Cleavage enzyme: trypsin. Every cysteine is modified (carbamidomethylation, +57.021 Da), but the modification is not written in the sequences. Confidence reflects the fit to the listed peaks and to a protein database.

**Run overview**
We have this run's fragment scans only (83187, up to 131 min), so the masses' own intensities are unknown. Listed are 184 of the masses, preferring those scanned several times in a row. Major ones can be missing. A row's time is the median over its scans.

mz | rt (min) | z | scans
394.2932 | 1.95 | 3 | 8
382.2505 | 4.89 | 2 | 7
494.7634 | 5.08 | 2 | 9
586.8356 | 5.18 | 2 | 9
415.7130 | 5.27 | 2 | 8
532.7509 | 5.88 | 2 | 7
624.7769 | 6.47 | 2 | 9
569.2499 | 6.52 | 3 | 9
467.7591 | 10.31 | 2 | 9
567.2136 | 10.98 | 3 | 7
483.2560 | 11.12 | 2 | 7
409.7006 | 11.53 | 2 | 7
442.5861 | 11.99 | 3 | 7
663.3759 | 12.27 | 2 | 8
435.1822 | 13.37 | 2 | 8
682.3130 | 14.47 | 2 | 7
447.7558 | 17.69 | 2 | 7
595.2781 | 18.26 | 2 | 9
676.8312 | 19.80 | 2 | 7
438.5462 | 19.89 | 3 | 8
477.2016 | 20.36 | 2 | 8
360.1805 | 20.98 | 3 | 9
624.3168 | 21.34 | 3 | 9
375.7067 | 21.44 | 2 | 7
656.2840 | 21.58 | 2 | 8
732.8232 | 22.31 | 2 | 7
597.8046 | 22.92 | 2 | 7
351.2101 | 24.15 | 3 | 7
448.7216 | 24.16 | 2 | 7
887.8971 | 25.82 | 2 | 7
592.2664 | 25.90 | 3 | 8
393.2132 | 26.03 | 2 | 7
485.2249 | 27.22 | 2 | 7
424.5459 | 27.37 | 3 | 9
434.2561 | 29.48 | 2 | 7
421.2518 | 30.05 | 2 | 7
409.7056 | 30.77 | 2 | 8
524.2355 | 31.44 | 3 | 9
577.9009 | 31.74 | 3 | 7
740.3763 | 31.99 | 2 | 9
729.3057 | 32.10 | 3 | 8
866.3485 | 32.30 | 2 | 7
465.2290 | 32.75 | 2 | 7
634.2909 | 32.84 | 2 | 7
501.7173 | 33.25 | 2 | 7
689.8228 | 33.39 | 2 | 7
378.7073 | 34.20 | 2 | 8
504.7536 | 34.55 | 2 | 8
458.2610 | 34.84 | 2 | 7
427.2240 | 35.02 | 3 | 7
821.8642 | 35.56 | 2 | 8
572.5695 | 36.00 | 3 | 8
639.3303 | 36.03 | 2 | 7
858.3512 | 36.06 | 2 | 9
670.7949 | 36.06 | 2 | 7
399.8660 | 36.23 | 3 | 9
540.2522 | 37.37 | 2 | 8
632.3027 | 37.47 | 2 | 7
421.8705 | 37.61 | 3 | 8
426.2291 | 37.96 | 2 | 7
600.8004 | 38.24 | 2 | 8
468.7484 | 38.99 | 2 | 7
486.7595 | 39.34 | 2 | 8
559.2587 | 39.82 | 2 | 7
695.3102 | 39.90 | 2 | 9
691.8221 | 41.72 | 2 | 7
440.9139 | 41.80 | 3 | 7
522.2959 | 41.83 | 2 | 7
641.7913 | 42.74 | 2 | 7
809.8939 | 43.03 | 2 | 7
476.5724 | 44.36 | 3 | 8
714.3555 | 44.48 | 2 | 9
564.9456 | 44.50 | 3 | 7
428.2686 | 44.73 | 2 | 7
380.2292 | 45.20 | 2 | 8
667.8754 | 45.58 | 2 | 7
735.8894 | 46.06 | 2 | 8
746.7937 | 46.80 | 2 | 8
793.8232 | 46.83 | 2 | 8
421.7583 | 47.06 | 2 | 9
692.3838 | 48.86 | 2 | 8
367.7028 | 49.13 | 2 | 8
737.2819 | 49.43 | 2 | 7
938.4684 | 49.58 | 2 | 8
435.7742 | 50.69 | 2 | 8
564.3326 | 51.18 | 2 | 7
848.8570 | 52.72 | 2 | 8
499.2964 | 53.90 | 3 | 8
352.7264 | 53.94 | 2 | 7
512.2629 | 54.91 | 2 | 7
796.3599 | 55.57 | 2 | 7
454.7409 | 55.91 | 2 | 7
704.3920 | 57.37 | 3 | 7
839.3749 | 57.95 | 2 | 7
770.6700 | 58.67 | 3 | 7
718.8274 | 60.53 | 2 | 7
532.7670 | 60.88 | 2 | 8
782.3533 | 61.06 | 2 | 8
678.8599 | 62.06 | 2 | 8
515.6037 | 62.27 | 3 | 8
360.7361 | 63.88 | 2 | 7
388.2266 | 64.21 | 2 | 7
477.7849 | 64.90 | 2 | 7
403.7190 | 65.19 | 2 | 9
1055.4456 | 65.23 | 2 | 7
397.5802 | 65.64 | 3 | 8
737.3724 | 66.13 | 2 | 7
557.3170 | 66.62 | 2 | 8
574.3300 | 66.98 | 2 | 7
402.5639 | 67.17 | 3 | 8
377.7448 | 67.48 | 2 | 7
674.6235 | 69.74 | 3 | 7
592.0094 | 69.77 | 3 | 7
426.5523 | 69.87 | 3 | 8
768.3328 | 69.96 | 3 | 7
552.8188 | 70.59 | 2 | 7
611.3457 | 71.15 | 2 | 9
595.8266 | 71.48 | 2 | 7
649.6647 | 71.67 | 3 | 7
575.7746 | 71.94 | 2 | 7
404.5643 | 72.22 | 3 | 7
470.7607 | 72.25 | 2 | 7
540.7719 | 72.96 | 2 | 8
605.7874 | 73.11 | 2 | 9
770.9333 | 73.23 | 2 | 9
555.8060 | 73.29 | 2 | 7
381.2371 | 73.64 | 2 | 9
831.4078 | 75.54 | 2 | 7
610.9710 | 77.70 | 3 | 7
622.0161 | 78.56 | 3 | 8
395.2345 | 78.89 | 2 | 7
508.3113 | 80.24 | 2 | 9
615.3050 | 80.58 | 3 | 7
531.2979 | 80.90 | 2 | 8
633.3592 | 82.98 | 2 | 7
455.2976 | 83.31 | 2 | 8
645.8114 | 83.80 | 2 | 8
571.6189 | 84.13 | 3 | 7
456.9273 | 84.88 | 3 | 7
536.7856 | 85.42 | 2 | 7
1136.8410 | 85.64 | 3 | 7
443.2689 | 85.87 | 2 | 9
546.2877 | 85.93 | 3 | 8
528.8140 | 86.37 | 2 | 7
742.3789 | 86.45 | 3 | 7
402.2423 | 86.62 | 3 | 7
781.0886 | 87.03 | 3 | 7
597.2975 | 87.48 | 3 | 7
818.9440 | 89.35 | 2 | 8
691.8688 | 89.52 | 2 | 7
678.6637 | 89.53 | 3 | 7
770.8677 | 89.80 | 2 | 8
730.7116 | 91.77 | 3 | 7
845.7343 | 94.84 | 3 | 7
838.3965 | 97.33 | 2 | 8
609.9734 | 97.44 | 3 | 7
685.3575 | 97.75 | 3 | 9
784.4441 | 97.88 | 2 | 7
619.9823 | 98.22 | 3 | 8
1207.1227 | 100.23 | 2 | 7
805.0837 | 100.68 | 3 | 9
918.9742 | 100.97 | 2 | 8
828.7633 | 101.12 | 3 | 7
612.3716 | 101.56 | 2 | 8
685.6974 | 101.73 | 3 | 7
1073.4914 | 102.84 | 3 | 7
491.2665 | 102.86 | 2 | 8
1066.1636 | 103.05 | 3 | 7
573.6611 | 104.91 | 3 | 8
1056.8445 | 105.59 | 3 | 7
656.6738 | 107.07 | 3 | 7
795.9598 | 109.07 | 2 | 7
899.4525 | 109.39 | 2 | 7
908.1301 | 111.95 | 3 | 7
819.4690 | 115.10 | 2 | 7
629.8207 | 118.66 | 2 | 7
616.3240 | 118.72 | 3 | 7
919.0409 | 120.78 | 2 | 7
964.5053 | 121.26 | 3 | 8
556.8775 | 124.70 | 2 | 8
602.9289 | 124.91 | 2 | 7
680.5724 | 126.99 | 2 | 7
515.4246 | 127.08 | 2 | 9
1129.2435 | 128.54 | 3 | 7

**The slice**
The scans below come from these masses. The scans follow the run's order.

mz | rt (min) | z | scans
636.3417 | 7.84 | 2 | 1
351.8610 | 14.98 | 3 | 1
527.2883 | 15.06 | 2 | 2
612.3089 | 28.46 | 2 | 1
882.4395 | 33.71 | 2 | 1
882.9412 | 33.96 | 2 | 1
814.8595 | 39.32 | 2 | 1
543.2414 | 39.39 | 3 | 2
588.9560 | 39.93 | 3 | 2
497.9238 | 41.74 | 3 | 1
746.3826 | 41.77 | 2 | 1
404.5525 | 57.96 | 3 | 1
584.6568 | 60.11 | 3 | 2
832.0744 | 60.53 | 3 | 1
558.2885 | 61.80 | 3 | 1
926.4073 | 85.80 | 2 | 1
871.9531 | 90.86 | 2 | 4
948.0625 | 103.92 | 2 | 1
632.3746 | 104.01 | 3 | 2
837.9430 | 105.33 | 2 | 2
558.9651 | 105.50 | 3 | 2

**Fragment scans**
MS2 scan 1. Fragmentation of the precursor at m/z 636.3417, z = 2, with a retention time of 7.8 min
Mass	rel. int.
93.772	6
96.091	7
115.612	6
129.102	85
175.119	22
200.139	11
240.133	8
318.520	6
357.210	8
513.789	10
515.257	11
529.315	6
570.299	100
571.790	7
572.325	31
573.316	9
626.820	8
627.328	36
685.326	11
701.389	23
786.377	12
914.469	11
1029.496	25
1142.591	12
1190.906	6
Top candidate: KIDKTDPSNPR picked at isotope +1 - confident, 99%
Fragment assignments: {"570.30": "y5", "627.33": "precursor-NH3++", "1029.50": "y9", "701.39": "b6", "175.12": "y1", "786.38": "y7", "1142.59": "y10", "515.26": "y9++", "685.33": "y6", "914.47": "y8", "357.21": "b3", "571.79": "y10++"}

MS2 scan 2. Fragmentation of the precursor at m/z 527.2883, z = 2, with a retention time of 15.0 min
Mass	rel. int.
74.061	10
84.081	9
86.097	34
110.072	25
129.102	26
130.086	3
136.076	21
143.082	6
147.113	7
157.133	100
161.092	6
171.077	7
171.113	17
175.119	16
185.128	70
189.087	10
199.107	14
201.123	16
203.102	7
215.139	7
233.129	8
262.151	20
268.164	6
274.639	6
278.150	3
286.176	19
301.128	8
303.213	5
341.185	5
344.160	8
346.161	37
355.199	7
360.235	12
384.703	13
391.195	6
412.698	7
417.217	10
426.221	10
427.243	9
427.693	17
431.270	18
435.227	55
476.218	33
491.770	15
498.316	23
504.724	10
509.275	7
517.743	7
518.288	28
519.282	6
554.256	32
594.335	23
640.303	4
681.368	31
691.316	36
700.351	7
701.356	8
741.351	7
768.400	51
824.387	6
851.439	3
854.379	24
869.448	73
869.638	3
Top candidate: ALTSSYAGRK - confident, 99%
Fragment assignments: {"157.13": "a2", "869.45": "y8", "185.13": "b2", "435.23": "y8++", "768.40": "y7", "86.10": "immonium L/I", "681.37": "y6", "518.29": "precursor-H2O++", "129.10": "y1-H2O", "594.34": "y5", "136.08": "immonium Y", "286.18": "b3", "431.27": "y4", "491.77": "y9++", "384.70": "y7++", "360.24": "y3", "426.22": "y8-H2O++", "189.09": "int TS", "74.06": "immonium T", "84.08": "immonium K-NH3", "147.11": "y1", "215.14": "int LT", "171.08": "int TS-H2O", "355.20": "b4-H2O", "161.09": "int TS-CO", "268.16": "b3-H2O", "341.19": "y6++", "303.21": "y2", "130.09": "y1-NH3", "851.44": "y8-H2O"}
Likely co-fragmented peptide: TPYHYESR (2+), giving y1 175.12, b2 199.11, y2 262.15, y3 391.20, y4 554.26, y5 691.32, y6 854.38

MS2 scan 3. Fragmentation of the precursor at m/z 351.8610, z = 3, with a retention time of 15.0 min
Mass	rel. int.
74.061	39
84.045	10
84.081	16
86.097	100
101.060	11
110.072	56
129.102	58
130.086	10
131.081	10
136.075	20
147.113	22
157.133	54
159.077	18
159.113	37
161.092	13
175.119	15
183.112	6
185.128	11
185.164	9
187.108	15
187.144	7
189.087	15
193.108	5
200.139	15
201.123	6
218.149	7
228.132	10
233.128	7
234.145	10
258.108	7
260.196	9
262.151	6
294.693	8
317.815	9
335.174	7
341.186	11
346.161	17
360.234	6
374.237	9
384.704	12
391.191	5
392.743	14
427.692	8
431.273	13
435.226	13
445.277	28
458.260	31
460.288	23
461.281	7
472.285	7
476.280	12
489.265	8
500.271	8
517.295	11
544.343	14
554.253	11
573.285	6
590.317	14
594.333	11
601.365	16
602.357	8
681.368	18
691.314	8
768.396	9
Same neutral mass as scan 2, at another charge and at about the same time. Recurring here: that scan's y3, y4, y5, y6, y6++, y7, y7++ and y8++.
Top candidate: ALTSSYAGRK - confident, 99%
Fragment assignments: {"86.10": "immonium L/I", "129.10": "y1-H2O", "157.13": "a2", "74.06": "y1++", "147.11": "y1", "136.08": "immonium Y", "681.37": "y6", "84.08": "immonium K-NH3", "431.27": "y4", "435.23": "y8++", "384.70": "y7++", "185.13": "b2", "341.19": "y6++", "594.33": "y5", "130.09": "y1-NH3", "768.40": "y7", "360.23": "y3"}

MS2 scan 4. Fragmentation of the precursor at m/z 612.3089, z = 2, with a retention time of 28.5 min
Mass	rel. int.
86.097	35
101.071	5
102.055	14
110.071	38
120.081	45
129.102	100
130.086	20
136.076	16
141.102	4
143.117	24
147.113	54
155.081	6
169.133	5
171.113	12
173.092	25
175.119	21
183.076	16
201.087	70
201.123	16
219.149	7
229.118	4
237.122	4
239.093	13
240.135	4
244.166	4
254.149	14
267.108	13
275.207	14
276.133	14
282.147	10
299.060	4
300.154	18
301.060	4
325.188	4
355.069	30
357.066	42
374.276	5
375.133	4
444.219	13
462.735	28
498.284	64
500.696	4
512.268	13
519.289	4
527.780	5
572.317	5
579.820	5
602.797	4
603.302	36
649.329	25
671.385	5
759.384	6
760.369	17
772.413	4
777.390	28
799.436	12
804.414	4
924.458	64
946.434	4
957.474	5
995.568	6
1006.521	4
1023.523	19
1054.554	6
Top candidate: EAVFQCDVKK - confident, 99%
Fragment assignments: {"129.10": "y1-H2O", "201.09": "b2", "924.46": "y7", "147.11": "y1", "120.08": "immonium F", "603.30": "precursor-H2O++", "777.39": "y6", "462.74": "y7++", "173.09": "a2", "649.33": "y5", "143.12": "int AV-CO", "130.09": "y1-NH3", "1023.52": "y8", "300.15": "b3", "760.37": "y6-NH3", "183.08": "b2-H2O", "275.21": "y2", "102.06": "a1", "276.13": "int FQ", "512.27": "y8++", "171.11": "int AV", "282.15": "b3-H2O", "759.38": "y6-H2O", "101.07": "immonium Q", "374.28": "y3", "375.13": "int CDV"}

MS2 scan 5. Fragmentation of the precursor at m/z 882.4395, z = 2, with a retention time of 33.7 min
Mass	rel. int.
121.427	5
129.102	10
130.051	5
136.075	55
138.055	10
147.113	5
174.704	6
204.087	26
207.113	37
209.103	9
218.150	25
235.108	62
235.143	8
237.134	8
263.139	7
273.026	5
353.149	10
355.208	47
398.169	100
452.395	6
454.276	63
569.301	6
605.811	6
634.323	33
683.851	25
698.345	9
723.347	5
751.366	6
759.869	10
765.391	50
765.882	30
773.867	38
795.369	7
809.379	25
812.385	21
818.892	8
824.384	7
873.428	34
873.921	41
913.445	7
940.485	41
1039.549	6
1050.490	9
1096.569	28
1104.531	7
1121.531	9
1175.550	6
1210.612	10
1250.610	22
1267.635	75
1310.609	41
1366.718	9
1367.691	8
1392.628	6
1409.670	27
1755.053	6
Top candidate: SFYVGNGVKNEDVHAK - confident, 99%
Fragment assignments: {"398.17": "b3", "1267.64": "y12", "454.28": "y4", "235.11": "b2", "136.08": "immonium Y", "765.39": "y14++", "355.21": "y3", "940.49": "y8", "873.92": "precursor-NH3++", "1310.61": "b12", "773.87": "b14++", "207.11": "a2", "873.43": "precursor-H2O++", "634.32": "y12++", "1096.57": "y10", "1409.67": "b13", "683.85": "y13++", "809.38": "b15++", "218.15": "y2", "1250.61": "y12-NH3", "812.39": "y7", "129.10": "y1-H2O", "1210.61": "y11", "1366.72": "y13", "698.35": "y6", "209.10": "int HA", "237.13": "int VH", "235.14": "int YV-CO", "824.38": "b8", "263.14": "int YV", "795.37": "y7-NH3", "1039.55": "y9", "1392.63": "b13-NH3", "605.81": "y11++", "569.30": "y5", "147.11": "y1"}

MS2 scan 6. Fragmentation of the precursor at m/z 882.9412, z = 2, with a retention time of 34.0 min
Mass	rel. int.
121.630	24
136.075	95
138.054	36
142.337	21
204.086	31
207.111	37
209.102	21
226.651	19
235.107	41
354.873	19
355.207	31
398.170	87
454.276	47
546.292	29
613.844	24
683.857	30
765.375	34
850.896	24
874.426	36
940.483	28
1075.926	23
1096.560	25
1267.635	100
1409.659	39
Top candidate: SFYVGNGVKNEDVHAK picked at isotope +1 - probable, 90%
Fragment assignments: {"1267.64": "y12", "136.08": "immonium Y", "398.17": "b3", "454.28": "y4", "235.11": "b2", "1409.66": "b13", "207.11": "a2", "355.21": "y3", "683.86": "y13++", "940.48": "y8", "1096.56": "y10", "209.10": "int HA"}

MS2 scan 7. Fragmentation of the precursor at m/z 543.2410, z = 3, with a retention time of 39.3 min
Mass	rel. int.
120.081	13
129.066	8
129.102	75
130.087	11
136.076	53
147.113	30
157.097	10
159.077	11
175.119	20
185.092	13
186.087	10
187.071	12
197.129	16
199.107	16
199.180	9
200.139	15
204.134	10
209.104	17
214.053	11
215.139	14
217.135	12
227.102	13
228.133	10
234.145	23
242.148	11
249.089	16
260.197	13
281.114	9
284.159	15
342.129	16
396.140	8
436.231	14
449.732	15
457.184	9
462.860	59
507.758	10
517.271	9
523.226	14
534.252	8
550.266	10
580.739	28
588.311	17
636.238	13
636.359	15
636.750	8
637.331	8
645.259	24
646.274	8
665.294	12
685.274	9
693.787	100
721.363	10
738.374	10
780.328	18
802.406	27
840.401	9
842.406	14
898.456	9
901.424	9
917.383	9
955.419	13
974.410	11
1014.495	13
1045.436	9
Top candidate: GALPEDAGHDNDNFR - confident, 99%
Fragment assignments: {"693.79": "y12++", "462.86": "y12+++", "580.74": "y10++", "645.26": "y11++", "175.12": "y1", "780.33": "y6", "342.13": "int PED", "436.23": "y3", "523.23": "y9++", "120.08": "immonium F", "665.29": "y5", "974.41": "y8", "242.15": "b3", "917.38": "y7", "685.27": "y12-NH3++", "1045.44": "y9", "129.07": "b2", "636.75": "y11-NH3++"}

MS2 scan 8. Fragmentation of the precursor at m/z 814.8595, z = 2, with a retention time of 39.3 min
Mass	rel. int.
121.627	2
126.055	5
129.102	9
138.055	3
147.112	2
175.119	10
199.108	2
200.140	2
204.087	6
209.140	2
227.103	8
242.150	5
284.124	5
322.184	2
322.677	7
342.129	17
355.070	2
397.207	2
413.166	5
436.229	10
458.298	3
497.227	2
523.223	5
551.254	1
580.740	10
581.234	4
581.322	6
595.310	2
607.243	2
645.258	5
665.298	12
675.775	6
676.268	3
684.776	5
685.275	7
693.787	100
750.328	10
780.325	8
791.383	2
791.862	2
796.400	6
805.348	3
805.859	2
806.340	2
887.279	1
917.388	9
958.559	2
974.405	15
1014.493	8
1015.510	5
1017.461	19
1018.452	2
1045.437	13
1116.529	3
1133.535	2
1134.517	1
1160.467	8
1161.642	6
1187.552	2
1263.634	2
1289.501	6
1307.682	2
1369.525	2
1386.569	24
Top candidate: GALPEDAGHDNDNFR picked at isotope +1 - confident, 99%
Fragment assignments: {"693.79": "y12++", "1386.57": "y12", "342.13": "int PED", "974.41": "y8", "1045.44": "y9", "665.30": "y5", "436.23": "y3", "750.33": "y13++", "580.74": "y10++", "175.12": "y1", "917.39": "y7", "780.33": "y6", "227.10": "int PE", "1160.47": "y10", "685.28": "y12-NH3++", "1289.50": "y11", "645.26": "y11++", "684.78": "y12-H2O++", "523.22": "y9++", "242.15": "b3", "413.17": "int PEDA", "805.35": "precursor-H2O++", "199.11": "int PE-CO", "1369.53": "y12-NH3", "322.18": "y2", "607.24": "int PEDAGH", "551.25": "y4"}

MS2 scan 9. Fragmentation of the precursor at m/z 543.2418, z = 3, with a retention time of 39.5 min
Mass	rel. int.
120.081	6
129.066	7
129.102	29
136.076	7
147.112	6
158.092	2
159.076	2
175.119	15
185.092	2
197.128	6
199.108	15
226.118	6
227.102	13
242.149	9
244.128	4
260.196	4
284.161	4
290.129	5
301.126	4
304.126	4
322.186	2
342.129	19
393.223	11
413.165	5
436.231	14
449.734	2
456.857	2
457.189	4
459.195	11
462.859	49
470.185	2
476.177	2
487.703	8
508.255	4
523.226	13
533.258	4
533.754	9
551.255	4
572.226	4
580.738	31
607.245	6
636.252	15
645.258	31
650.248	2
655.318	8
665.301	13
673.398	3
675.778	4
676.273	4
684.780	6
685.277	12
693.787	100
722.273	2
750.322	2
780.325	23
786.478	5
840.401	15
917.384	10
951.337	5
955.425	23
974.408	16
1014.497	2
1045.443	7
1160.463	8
Same precursor as scan 7 and at about the same time. Shared peaks include that scan's y7, y8, y9, y9++, y10++, y11++, y12++ and y12+++.
Top candidate: GALPEDAGHDNDNFR - confident, 99%
Fragment assignments: {"693.79": "y12++", "462.86": "y12+++", "645.26": "y11++", "580.74": "y10++", "780.33": "y6", "342.13": "int PED", "974.41": "y8", "175.12": "y1", "636.25": "y11-H2O++", "199.11": "int PE-CO", "436.23": "y3", "523.23": "y9++", "665.30": "y5", "227.10": "int PE", "685.28": "y12-NH3++", "459.20": "y7++", "917.38": "y7", "242.15": "b3", "1160.46": "y10", "487.70": "y8++", "129.07": "b2", "1045.44": "y9", "120.08": "immonium F", "684.78": "y12-H2O++", "607.25": "int PEDAGH", "413.17": "int PEDA", "551.26": "y4", "572.23": "y10-NH3++", "750.32": "y13++", "470.19": "int PEDAG", "158.09": "y1-NH3", "322.19": "y2"}

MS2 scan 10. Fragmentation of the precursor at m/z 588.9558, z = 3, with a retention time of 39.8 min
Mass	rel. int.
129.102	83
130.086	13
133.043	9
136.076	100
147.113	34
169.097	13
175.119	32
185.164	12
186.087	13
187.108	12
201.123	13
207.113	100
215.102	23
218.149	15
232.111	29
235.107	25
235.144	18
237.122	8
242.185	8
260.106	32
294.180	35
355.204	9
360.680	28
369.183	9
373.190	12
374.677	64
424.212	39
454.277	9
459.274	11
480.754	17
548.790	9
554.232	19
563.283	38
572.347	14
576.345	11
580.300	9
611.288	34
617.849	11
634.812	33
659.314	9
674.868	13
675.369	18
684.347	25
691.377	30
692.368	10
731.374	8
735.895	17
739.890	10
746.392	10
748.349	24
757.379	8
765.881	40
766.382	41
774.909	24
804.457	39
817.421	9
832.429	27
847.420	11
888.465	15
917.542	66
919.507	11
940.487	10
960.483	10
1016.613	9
Compared with scan 5, the neutral mass is about 0.98 Da heavier. Recurring here: that scan's b2, y1, y2, y3, y4 and y8. Moved by the same mass, divided by the ion's charge: scan 5's y12++ to 634.81, y13++ to 684.35, y14++ to 765.88.
Top candidate: SFYVGN[+0.9840]GVKNEDVHAK - probable, 95%
Fragment assignments: {"136.08": "immonium Y", "207.11": "a2", "129.10": "y1-H2O", "766.38": "y14++ M+1", "765.88": "y14++", "147.11": "y1", "634.81": "y12++", "684.35": "y13++", "235.11": "b2", "218.15": "y2", "130.09": "y1-NH3", "201.12": "y2-NH3", "940.49": "y8", "355.20": "y3", "548.79": "y10++", "454.28": "y4"}

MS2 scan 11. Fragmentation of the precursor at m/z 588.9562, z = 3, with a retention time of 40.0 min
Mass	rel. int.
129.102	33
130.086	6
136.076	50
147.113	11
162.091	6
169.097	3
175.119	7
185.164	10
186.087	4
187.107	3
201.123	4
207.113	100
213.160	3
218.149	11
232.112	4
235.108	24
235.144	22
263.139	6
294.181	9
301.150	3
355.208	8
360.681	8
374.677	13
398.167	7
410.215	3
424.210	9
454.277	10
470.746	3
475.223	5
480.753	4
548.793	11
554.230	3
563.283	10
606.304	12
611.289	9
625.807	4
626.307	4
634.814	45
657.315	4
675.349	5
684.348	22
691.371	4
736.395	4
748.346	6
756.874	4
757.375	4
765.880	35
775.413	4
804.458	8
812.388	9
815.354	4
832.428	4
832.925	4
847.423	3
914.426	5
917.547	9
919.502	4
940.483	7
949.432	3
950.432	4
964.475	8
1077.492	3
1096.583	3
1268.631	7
The same precursor as scan 10 and at about the same time. Recurring here: scan 10's y2, y3, y4, y8, y10++, y12++, y13++ and y14++.
Top candidate: SFYVGN[+0.9840]GVKNEDVHAK - confident, 99%
Fragment assignments: {"207.11": "a2", "136.08": "immonium Y", "634.81": "y12++", "765.88": "y14++", "129.10": "y1-H2O", "235.11": "b2", "684.35": "y13++", "235.14": "int YV-CO", "606.30": "y11++", "147.11": "y1", "548.79": "y10++", "218.15": "y2", "454.28": "y4", "812.39": "y7", "355.21": "y3", "940.48": "y8", "398.17": "b3", "1268.63": "y12", "130.09": "y1-NH3", "263.14": "int YV", "675.35": "y13-H2O++", "757.38": "y14-H2O++ M+1", "626.31": "y12-NH3++", "756.87": "y14-H2O++", "625.81": "y12-H2O++", "201.12": "y2-NH3", "1096.58": "y10", "470.75": "y8++"}

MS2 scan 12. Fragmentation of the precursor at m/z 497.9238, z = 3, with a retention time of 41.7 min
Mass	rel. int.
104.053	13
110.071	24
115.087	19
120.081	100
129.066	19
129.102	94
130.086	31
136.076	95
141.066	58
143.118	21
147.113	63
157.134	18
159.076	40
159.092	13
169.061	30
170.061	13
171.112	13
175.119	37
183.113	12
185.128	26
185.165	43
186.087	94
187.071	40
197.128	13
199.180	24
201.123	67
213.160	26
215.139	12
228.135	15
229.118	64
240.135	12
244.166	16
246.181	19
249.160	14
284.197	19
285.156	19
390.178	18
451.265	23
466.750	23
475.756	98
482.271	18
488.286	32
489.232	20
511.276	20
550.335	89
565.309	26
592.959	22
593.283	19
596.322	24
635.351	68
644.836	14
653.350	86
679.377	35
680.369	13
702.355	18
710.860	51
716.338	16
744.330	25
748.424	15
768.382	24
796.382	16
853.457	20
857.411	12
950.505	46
Top candidate: ADNERGTIFNQVK - confident, 99%
Fragment assignments: {"120.08": "immonium F", "129.10": "y1-H2O", "653.35": "y11++", "635.35": "y5", "147.11": "y1", "710.86": "y12++", "159.08": "a2", "187.07": "b2", "488.29": "y4", "130.09": "y1-NH3", "169.06": "b2-H2O", "744.33": "b7", "596.32": "y10++", "246.18": "y2", "390.18": "int FNQ", "702.36": "y12-NH3++", "644.84": "y11-NH3++", "857.41": "b8"}

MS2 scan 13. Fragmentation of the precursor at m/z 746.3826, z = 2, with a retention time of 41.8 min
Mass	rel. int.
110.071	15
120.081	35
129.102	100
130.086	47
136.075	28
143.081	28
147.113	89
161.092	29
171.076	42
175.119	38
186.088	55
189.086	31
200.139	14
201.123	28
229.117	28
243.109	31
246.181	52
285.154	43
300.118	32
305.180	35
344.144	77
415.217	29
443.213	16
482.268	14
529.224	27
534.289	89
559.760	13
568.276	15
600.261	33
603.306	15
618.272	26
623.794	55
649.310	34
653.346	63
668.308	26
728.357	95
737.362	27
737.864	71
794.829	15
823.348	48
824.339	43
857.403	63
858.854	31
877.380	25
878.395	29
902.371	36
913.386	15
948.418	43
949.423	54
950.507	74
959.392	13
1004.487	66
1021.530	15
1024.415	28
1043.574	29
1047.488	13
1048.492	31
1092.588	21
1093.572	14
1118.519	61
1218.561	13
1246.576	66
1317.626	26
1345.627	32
Same neutral mass as scan 12, at another charge and at about the same time. Shared peaks include that scan's b8, y1, y2 and y11++.
Top candidate: ADNERGTIFNQVK - confident, 99%
Fragment assignments: {"129.10": "y1-H2O", "147.11": "y1", "737.86": "precursor-NH3++", "1004.49": "b9", "1246.58": "b11", "857.40": "b8", "653.35": "y11++", "1118.52": "b10", "623.79": "b11++", "246.18": "y2", "130.09": "y1-NH3", "120.08": "immonium F", "1345.63": "b12", "737.36": "precursor-H2O++", "559.76": "b10++"}

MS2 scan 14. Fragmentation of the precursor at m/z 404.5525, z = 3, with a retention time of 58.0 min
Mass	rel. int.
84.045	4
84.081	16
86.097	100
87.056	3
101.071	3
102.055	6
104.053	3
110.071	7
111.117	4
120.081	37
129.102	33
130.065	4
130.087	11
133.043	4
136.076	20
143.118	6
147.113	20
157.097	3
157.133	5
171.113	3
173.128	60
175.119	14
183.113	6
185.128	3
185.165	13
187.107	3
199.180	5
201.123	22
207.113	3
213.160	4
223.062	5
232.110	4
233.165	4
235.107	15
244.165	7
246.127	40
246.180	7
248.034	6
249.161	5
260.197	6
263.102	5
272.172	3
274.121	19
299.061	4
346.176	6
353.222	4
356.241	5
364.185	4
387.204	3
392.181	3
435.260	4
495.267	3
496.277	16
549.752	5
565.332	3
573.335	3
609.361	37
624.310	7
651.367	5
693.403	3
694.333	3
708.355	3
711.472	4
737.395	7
Top candidate: IVDFLENHPK - confident, 99%
Fragment assignments: {"86.10": "immonium L/I", "120.08": "immonium F", "129.10": "y1-H2O", "147.11": "y1", "84.08": "immonium K-NH3", "185.17": "a2", "130.09": "y1-NH3", "110.07": "immonium H", "244.17": "y2", "737.40": "y6", "624.31": "y5", "102.06": "immonium E", "213.16": "b2", "84.05": "immonium E-H2O", "87.06": "immonium N", "495.27": "y4"}

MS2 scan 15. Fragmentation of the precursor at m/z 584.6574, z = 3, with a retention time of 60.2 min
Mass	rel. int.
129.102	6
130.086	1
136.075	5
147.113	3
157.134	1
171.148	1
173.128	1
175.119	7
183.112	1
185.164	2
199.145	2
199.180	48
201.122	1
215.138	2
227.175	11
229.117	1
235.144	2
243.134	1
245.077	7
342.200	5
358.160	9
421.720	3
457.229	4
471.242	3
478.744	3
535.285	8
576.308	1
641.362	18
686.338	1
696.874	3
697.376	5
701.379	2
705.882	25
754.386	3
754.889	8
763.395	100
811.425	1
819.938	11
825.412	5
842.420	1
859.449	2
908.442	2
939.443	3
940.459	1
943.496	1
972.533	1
Top candidate: LIDEIVINPHYNRR - probable, 95%
Fragment assignments: {"763.40": "y12++", "199.18": "a2", "705.88": "y11++", "641.36": "y10++", "819.94": "y13++", "227.18": "b2", "358.16": "int IDE", "535.29": "y8++", "754.89": "y12-NH3++", "175.12": "y1", "245.08": "int DE", "136.08": "immonium Y", "825.41": "y6-NH3", "342.20": "b3", "697.38": "y11-NH3++", "457.23": "int DEIV", "478.74": "y7++", "421.72": "y6++", "471.24": "b4", "939.44": "y7-NH3", "696.87": "y11-H2O++", "754.39": "y12-H2O++", "215.14": "int EI-CO", "229.12": "int ID", "201.12": "int ID-CO", "576.31": "y9-NH3++", "811.43": "y13-NH3++", "243.13": "int EI"}

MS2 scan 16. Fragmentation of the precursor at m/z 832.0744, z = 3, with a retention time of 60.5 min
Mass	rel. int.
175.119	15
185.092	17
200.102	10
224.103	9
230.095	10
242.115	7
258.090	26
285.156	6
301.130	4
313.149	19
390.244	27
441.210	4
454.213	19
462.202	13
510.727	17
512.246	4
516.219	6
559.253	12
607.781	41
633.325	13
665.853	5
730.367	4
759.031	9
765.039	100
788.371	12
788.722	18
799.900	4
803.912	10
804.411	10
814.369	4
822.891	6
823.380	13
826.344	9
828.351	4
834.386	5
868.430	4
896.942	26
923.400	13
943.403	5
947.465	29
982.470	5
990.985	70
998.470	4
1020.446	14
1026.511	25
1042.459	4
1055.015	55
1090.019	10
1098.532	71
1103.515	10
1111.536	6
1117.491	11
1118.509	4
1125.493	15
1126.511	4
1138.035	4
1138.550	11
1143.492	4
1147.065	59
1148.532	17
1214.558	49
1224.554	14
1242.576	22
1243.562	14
Top candidate: GAAPSGASTGEFEALELRDQDKSR picked at isotope +2 - confident, 99%
Fragment assignments: {"765.04": "y21+++", "1098.53": "y20++", "990.99": "y17++", "1147.07": "y21++", "1055.02": "y19++", "947.47": "y16++", "390.24": "y3", "896.94": "y15++", "1026.51": "y18++", "313.15": "int APSG", "788.72": "y22+++", "185.09": "int PS", "175.12": "y1", "633.33": "y5", "1138.55": "y21-NH3++", "804.41": "y13++ M+1", "200.10": "b3", "1090.02": "y20-NH3++", "803.91": "y13++", "224.10": "int PSG-H2O", "242.12": "int PSG", "982.47": "y17-NH3++", "665.85": "y11++", "730.37": "y12++", "441.21": "b6", "512.25": "b7", "868.43": "y14++", "1138.04": "y21-H2O++"}

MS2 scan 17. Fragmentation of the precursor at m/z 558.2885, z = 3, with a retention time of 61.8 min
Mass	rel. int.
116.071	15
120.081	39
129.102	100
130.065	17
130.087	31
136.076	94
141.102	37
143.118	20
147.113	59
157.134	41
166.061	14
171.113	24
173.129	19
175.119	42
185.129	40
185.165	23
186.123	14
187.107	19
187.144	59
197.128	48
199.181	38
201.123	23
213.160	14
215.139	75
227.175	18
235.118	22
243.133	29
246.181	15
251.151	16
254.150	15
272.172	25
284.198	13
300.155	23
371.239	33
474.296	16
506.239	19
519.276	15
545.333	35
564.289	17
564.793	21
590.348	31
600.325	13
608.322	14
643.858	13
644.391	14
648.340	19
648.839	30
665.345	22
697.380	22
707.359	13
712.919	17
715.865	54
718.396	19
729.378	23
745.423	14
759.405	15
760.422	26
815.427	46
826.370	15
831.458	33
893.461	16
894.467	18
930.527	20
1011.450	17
Top candidate: ELTNDRDANVADLVK - confident, 99%
Fragment assignments: {"129.10": "y1-H2O", "215.14": "a2", "147.11": "y1", "715.87": "y13++", "545.33": "y5", "130.09": "y1-NH3", "243.13": "b2", "300.16": "int ADL", "665.35": "y12++", "1011.45": "b9-H2O", "474.30": "y4", "826.37": "b7-H2O", "246.18": "y2", "608.32": "y11++", "644.39": "y6", "707.36": "y13-NH3++"}

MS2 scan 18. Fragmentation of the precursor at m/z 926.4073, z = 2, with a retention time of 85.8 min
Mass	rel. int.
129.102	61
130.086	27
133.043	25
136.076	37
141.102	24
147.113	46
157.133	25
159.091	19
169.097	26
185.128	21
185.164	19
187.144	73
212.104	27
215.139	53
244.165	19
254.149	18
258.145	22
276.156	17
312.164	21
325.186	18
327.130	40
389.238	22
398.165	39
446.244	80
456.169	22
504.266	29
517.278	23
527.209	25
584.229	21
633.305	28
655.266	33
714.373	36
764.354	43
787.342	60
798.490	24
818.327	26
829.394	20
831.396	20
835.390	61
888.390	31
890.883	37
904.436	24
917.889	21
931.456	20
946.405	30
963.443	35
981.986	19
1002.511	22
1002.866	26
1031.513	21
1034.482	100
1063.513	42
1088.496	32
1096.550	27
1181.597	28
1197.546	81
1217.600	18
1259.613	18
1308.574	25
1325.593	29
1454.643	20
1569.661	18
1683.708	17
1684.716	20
Top candidate: APNDEQYAQAMEDLEK - confident, 99%
Fragment assignments: {"1034.48": "y9", "1197.55": "y10", "835.39": "y7", "129.10": "y1-H2O", "147.11": "y1", "764.35": "y6", "327.13": "int PND", "398.17": "b4", "890.88": "y15++", "136.08": "immonium Y", "963.44": "y8", "655.27": "b6", "946.41": "y8-NH3", "504.27": "y4", "1325.59": "y11", "633.31": "y5", "212.10": "int PN", "130.09": "y1-NH3", "169.10": "b2", "818.33": "b7", "527.21": "b5", "1308.57": "y11-NH3", "141.10": "a2", "389.24": "y3", "258.15": "y2-H2O", "456.17": "int PNDE", "584.23": "int PNDEQ", "917.89": "precursor-NH3++", "1454.64": "y12", "1684.72": "y14 M+1", "1569.66": "y13", "276.16": "y2", "1683.71": "y14"}

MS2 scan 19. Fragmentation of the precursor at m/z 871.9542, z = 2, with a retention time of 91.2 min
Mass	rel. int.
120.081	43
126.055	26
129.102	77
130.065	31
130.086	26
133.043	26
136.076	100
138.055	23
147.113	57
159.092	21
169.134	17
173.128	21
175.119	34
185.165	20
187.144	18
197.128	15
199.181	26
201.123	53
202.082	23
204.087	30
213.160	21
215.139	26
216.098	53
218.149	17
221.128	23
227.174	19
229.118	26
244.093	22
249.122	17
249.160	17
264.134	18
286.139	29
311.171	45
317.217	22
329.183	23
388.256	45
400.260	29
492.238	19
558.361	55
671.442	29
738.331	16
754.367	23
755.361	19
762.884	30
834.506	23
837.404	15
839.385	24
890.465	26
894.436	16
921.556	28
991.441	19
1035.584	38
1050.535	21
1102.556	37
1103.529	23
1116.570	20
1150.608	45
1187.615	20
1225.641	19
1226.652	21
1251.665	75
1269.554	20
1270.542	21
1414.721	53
Top candidate: ISQYTDNSYIGIAGLK - confident, 99%
Fragment assignments: {"136.08": "immonium Y", "129.10": "y1-H2O", "1251.67": "y12", "147.11": "y1", "558.36": "y6", "201.12": "b2", "1414.72": "y13", "216.10": "int SQ", "1150.61": "y11", "388.26": "y4", "311.17": "b3-H2O", "1035.58": "y10", "762.88": "y14-H2O++", "671.44": "y7", "130.09": "y1-NH3", "329.18": "b3", "834.51": "y8", "202.08": "int NS", "317.22": "y3", "173.13": "a2"}

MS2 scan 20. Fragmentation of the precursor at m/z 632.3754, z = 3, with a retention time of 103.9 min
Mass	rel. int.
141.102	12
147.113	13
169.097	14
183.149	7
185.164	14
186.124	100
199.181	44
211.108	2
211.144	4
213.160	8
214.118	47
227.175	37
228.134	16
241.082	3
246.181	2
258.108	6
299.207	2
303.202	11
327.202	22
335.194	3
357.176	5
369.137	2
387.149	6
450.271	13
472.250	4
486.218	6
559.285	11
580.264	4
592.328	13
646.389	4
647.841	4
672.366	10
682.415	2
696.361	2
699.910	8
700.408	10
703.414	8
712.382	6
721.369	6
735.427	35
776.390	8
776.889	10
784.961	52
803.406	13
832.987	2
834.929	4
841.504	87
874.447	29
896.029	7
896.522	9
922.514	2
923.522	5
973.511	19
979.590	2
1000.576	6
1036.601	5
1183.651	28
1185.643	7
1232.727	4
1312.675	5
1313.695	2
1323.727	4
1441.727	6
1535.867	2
Top candidate: NVLVALREPSLGPVFGVK - confident, 99%
Fragment assignments: {"186.12": "a2", "841.50": "y16++", "784.96": "y15++", "214.12": "b2", "735.43": "y14++", "327.20": "b3", "185.16": "int VL-CO", "450.27": "y4", "147.11": "y1", "303.20": "y3", "700.41": "y13++ M+1", "213.16": "int VL", "699.91": "y13++", "703.41": "y7", "1000.58": "y10", "646.39": "y6", "246.18": "y2", "299.21": "a3", "832.99": "y16-NH3++"}
Likely co-fragmented peptide: LLVQEEPIVAMLSHSTK (3+), giving b2 227.18, y3 335.19, y4 472.25, y5 559.29, y6 672.37, b6 712.38, y7 803.41, y8 874.45, y9 973.51, y11 1183.65, y13 1441.73

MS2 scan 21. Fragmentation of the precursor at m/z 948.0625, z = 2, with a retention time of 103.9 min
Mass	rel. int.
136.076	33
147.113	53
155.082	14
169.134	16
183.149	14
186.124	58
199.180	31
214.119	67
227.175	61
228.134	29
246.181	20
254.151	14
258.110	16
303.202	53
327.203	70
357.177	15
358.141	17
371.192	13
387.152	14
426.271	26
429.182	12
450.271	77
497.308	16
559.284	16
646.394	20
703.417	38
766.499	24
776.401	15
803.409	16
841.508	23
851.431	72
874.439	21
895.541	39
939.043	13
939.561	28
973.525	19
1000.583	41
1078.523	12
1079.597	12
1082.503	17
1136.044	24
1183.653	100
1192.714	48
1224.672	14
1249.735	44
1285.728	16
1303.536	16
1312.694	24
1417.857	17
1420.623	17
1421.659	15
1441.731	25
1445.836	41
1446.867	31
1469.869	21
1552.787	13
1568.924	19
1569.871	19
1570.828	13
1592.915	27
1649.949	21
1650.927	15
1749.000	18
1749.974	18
Same neutral mass as scan 20, in a different charge state and at about the same time. The peaks in common include that scan's y1, y2, y3, y4, y6, y7, y10 and y16++.
Top candidate: NVLVALREPSLGPVFGVK - confident, 99%
Fragment assignments: {"450.27": "y4", "327.20": "b3", "214.12": "b2", "186.12": "a2", "147.11": "y1", "303.20": "y3", "1192.71": "b11", "1249.74": "b12", "1445.84": "b14", "1000.58": "y10", "895.54": "b8", "703.42": "y7", "1592.92": "b15", "426.27": "b4", "766.50": "b7", "841.51": "y16++", "1649.95": "b16", "1469.87": "y14", "246.18": "y2", "646.39": "y6", "1568.92": "y15", "1749.00": "b17", "1417.86": "a14", "497.31": "b5", "1285.73": "y12", "155.08": "int GP", "254.15": "int GPV", "939.04": "precursor-H2O++"}

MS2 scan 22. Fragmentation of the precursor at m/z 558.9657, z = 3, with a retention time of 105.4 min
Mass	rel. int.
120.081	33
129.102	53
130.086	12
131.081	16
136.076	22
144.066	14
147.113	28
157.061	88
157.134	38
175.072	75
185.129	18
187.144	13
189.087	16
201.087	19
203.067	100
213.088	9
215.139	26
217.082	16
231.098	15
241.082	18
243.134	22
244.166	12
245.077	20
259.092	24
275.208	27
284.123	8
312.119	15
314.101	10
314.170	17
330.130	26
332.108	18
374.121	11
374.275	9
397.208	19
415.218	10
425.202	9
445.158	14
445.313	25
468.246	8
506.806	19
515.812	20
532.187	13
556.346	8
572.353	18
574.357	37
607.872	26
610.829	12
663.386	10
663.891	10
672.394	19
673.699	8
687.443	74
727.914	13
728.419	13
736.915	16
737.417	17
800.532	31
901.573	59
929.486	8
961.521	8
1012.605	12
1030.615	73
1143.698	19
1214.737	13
Top candidate: SDEEAIETILEAVKK - confident, 99%
Fragment assignments: {"203.07": "b2", "175.07": "a2", "687.44": "y6", "1030.62": "y9", "901.57": "y8", "129.10": "y1-H2O", "157.13": "int AI-CO", "574.36": "y5", "800.53": "y7", "147.11": "y1", "275.21": "y2", "607.87": "y11++", "330.13": "int EEA", "215.14": "int TI", "445.31": "y4", "259.09": "int EE", "243.13": "int IE", "245.08": "int DE", "515.81": "y9++", "1143.70": "y10", "201.09": "int EA", "672.39": "y12++", "506.81": "y9-H2O++", "572.35": "y10++", "185.13": "int AI", "241.08": "int EE-H2O", "332.11": "b3", "314.17": "int EAI", "737.42": "y13++ M+1", "736.92": "y13++", "217.08": "int DE-CO", "312.12": "int EEA-H2O", "231.10": "int ET", "445.16": "int DEEA", "1214.74": "y11", "728.42": "y13-H2O++ M+1", "532.19": "b5", "187.14": "int TI-CO", "727.91": "y13-H2O++", "1012.61": "y9-H2O", "130.09": "y1-NH3", "374.12": "int DEE", "415.22": "int AIET", "314.10": "b3-H2O", "663.89": "y12-H2O++ M+1", "663.39": "y12-H2O++", "213.09": "int ET-H2O", "374.28": "y3", "556.35": "y5-H2O"}

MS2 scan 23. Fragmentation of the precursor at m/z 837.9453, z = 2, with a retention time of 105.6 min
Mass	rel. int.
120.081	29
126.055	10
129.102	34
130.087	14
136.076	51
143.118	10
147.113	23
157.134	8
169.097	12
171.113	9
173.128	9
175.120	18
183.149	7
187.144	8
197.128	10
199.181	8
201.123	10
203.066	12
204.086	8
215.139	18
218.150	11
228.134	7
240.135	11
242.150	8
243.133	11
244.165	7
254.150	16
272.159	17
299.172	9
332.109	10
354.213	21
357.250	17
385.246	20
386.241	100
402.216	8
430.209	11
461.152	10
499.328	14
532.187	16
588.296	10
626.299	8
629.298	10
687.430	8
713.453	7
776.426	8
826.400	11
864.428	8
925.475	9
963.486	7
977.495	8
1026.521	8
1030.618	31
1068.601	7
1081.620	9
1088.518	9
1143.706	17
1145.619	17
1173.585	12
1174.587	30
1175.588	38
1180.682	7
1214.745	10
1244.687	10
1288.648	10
The same neutral mass as scan 22, at another charge and at about the same time. Recurring here: scan 22's b2, b3, b5, y1, y6, y9, y10 and y11.
Top candidate: SDEEAIETILEAVKK - confident, 99%
Fragment assignments: {"129.10": "y1-H2O", "1030.62": "y9", "147.11": "y1", "357.25": "y3-NH3", "1143.71": "y10", "532.19": "b5", "130.09": "y1-NH3", "203.07": "b2", "1214.75": "y11", "332.11": "b3", "461.15": "b4", "687.43": "y6"}

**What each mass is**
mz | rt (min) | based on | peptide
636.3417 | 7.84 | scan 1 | KIDKTDPSNPR picked at isotope +1
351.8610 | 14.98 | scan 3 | ALTSSYAGRK
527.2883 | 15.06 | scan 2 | ALTSSYAGRK
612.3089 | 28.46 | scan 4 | EAVFQCDVKK
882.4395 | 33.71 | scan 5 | SFYVGNGVKNEDVHAK
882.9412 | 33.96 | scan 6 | SFYVGNGVKNEDVHAK picked at isotope +1
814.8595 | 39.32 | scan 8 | GALPEDAGHDNDNFR picked at isotope +1
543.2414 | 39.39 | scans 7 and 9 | GALPEDAGHDNDNFR
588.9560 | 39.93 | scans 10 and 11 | SFYVGN[+0.9840]GVKNEDVHAK
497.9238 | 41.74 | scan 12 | ADNERGTIFNQVK
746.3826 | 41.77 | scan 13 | ADNERGTIFNQVK
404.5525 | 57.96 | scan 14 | IVDFLENHPK
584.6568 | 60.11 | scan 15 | LIDEIVINPHYNRR
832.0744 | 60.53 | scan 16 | GAAPSGASTGEFEALELRDQDKSR picked at isotope +2
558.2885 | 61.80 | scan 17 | ELTNDRDANVADLVK
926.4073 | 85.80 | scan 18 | APNDEQYAQAMEDLEK
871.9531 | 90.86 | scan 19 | ISQYTDNSYIGIAGLK
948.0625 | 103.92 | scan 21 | NVLVALREPSLGPVFGVK
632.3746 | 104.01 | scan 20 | NVLVALREPSLGPVFGVK
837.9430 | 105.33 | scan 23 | SDEEAIETILEAVKK
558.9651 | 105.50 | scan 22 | SDEEAIETILEAVKK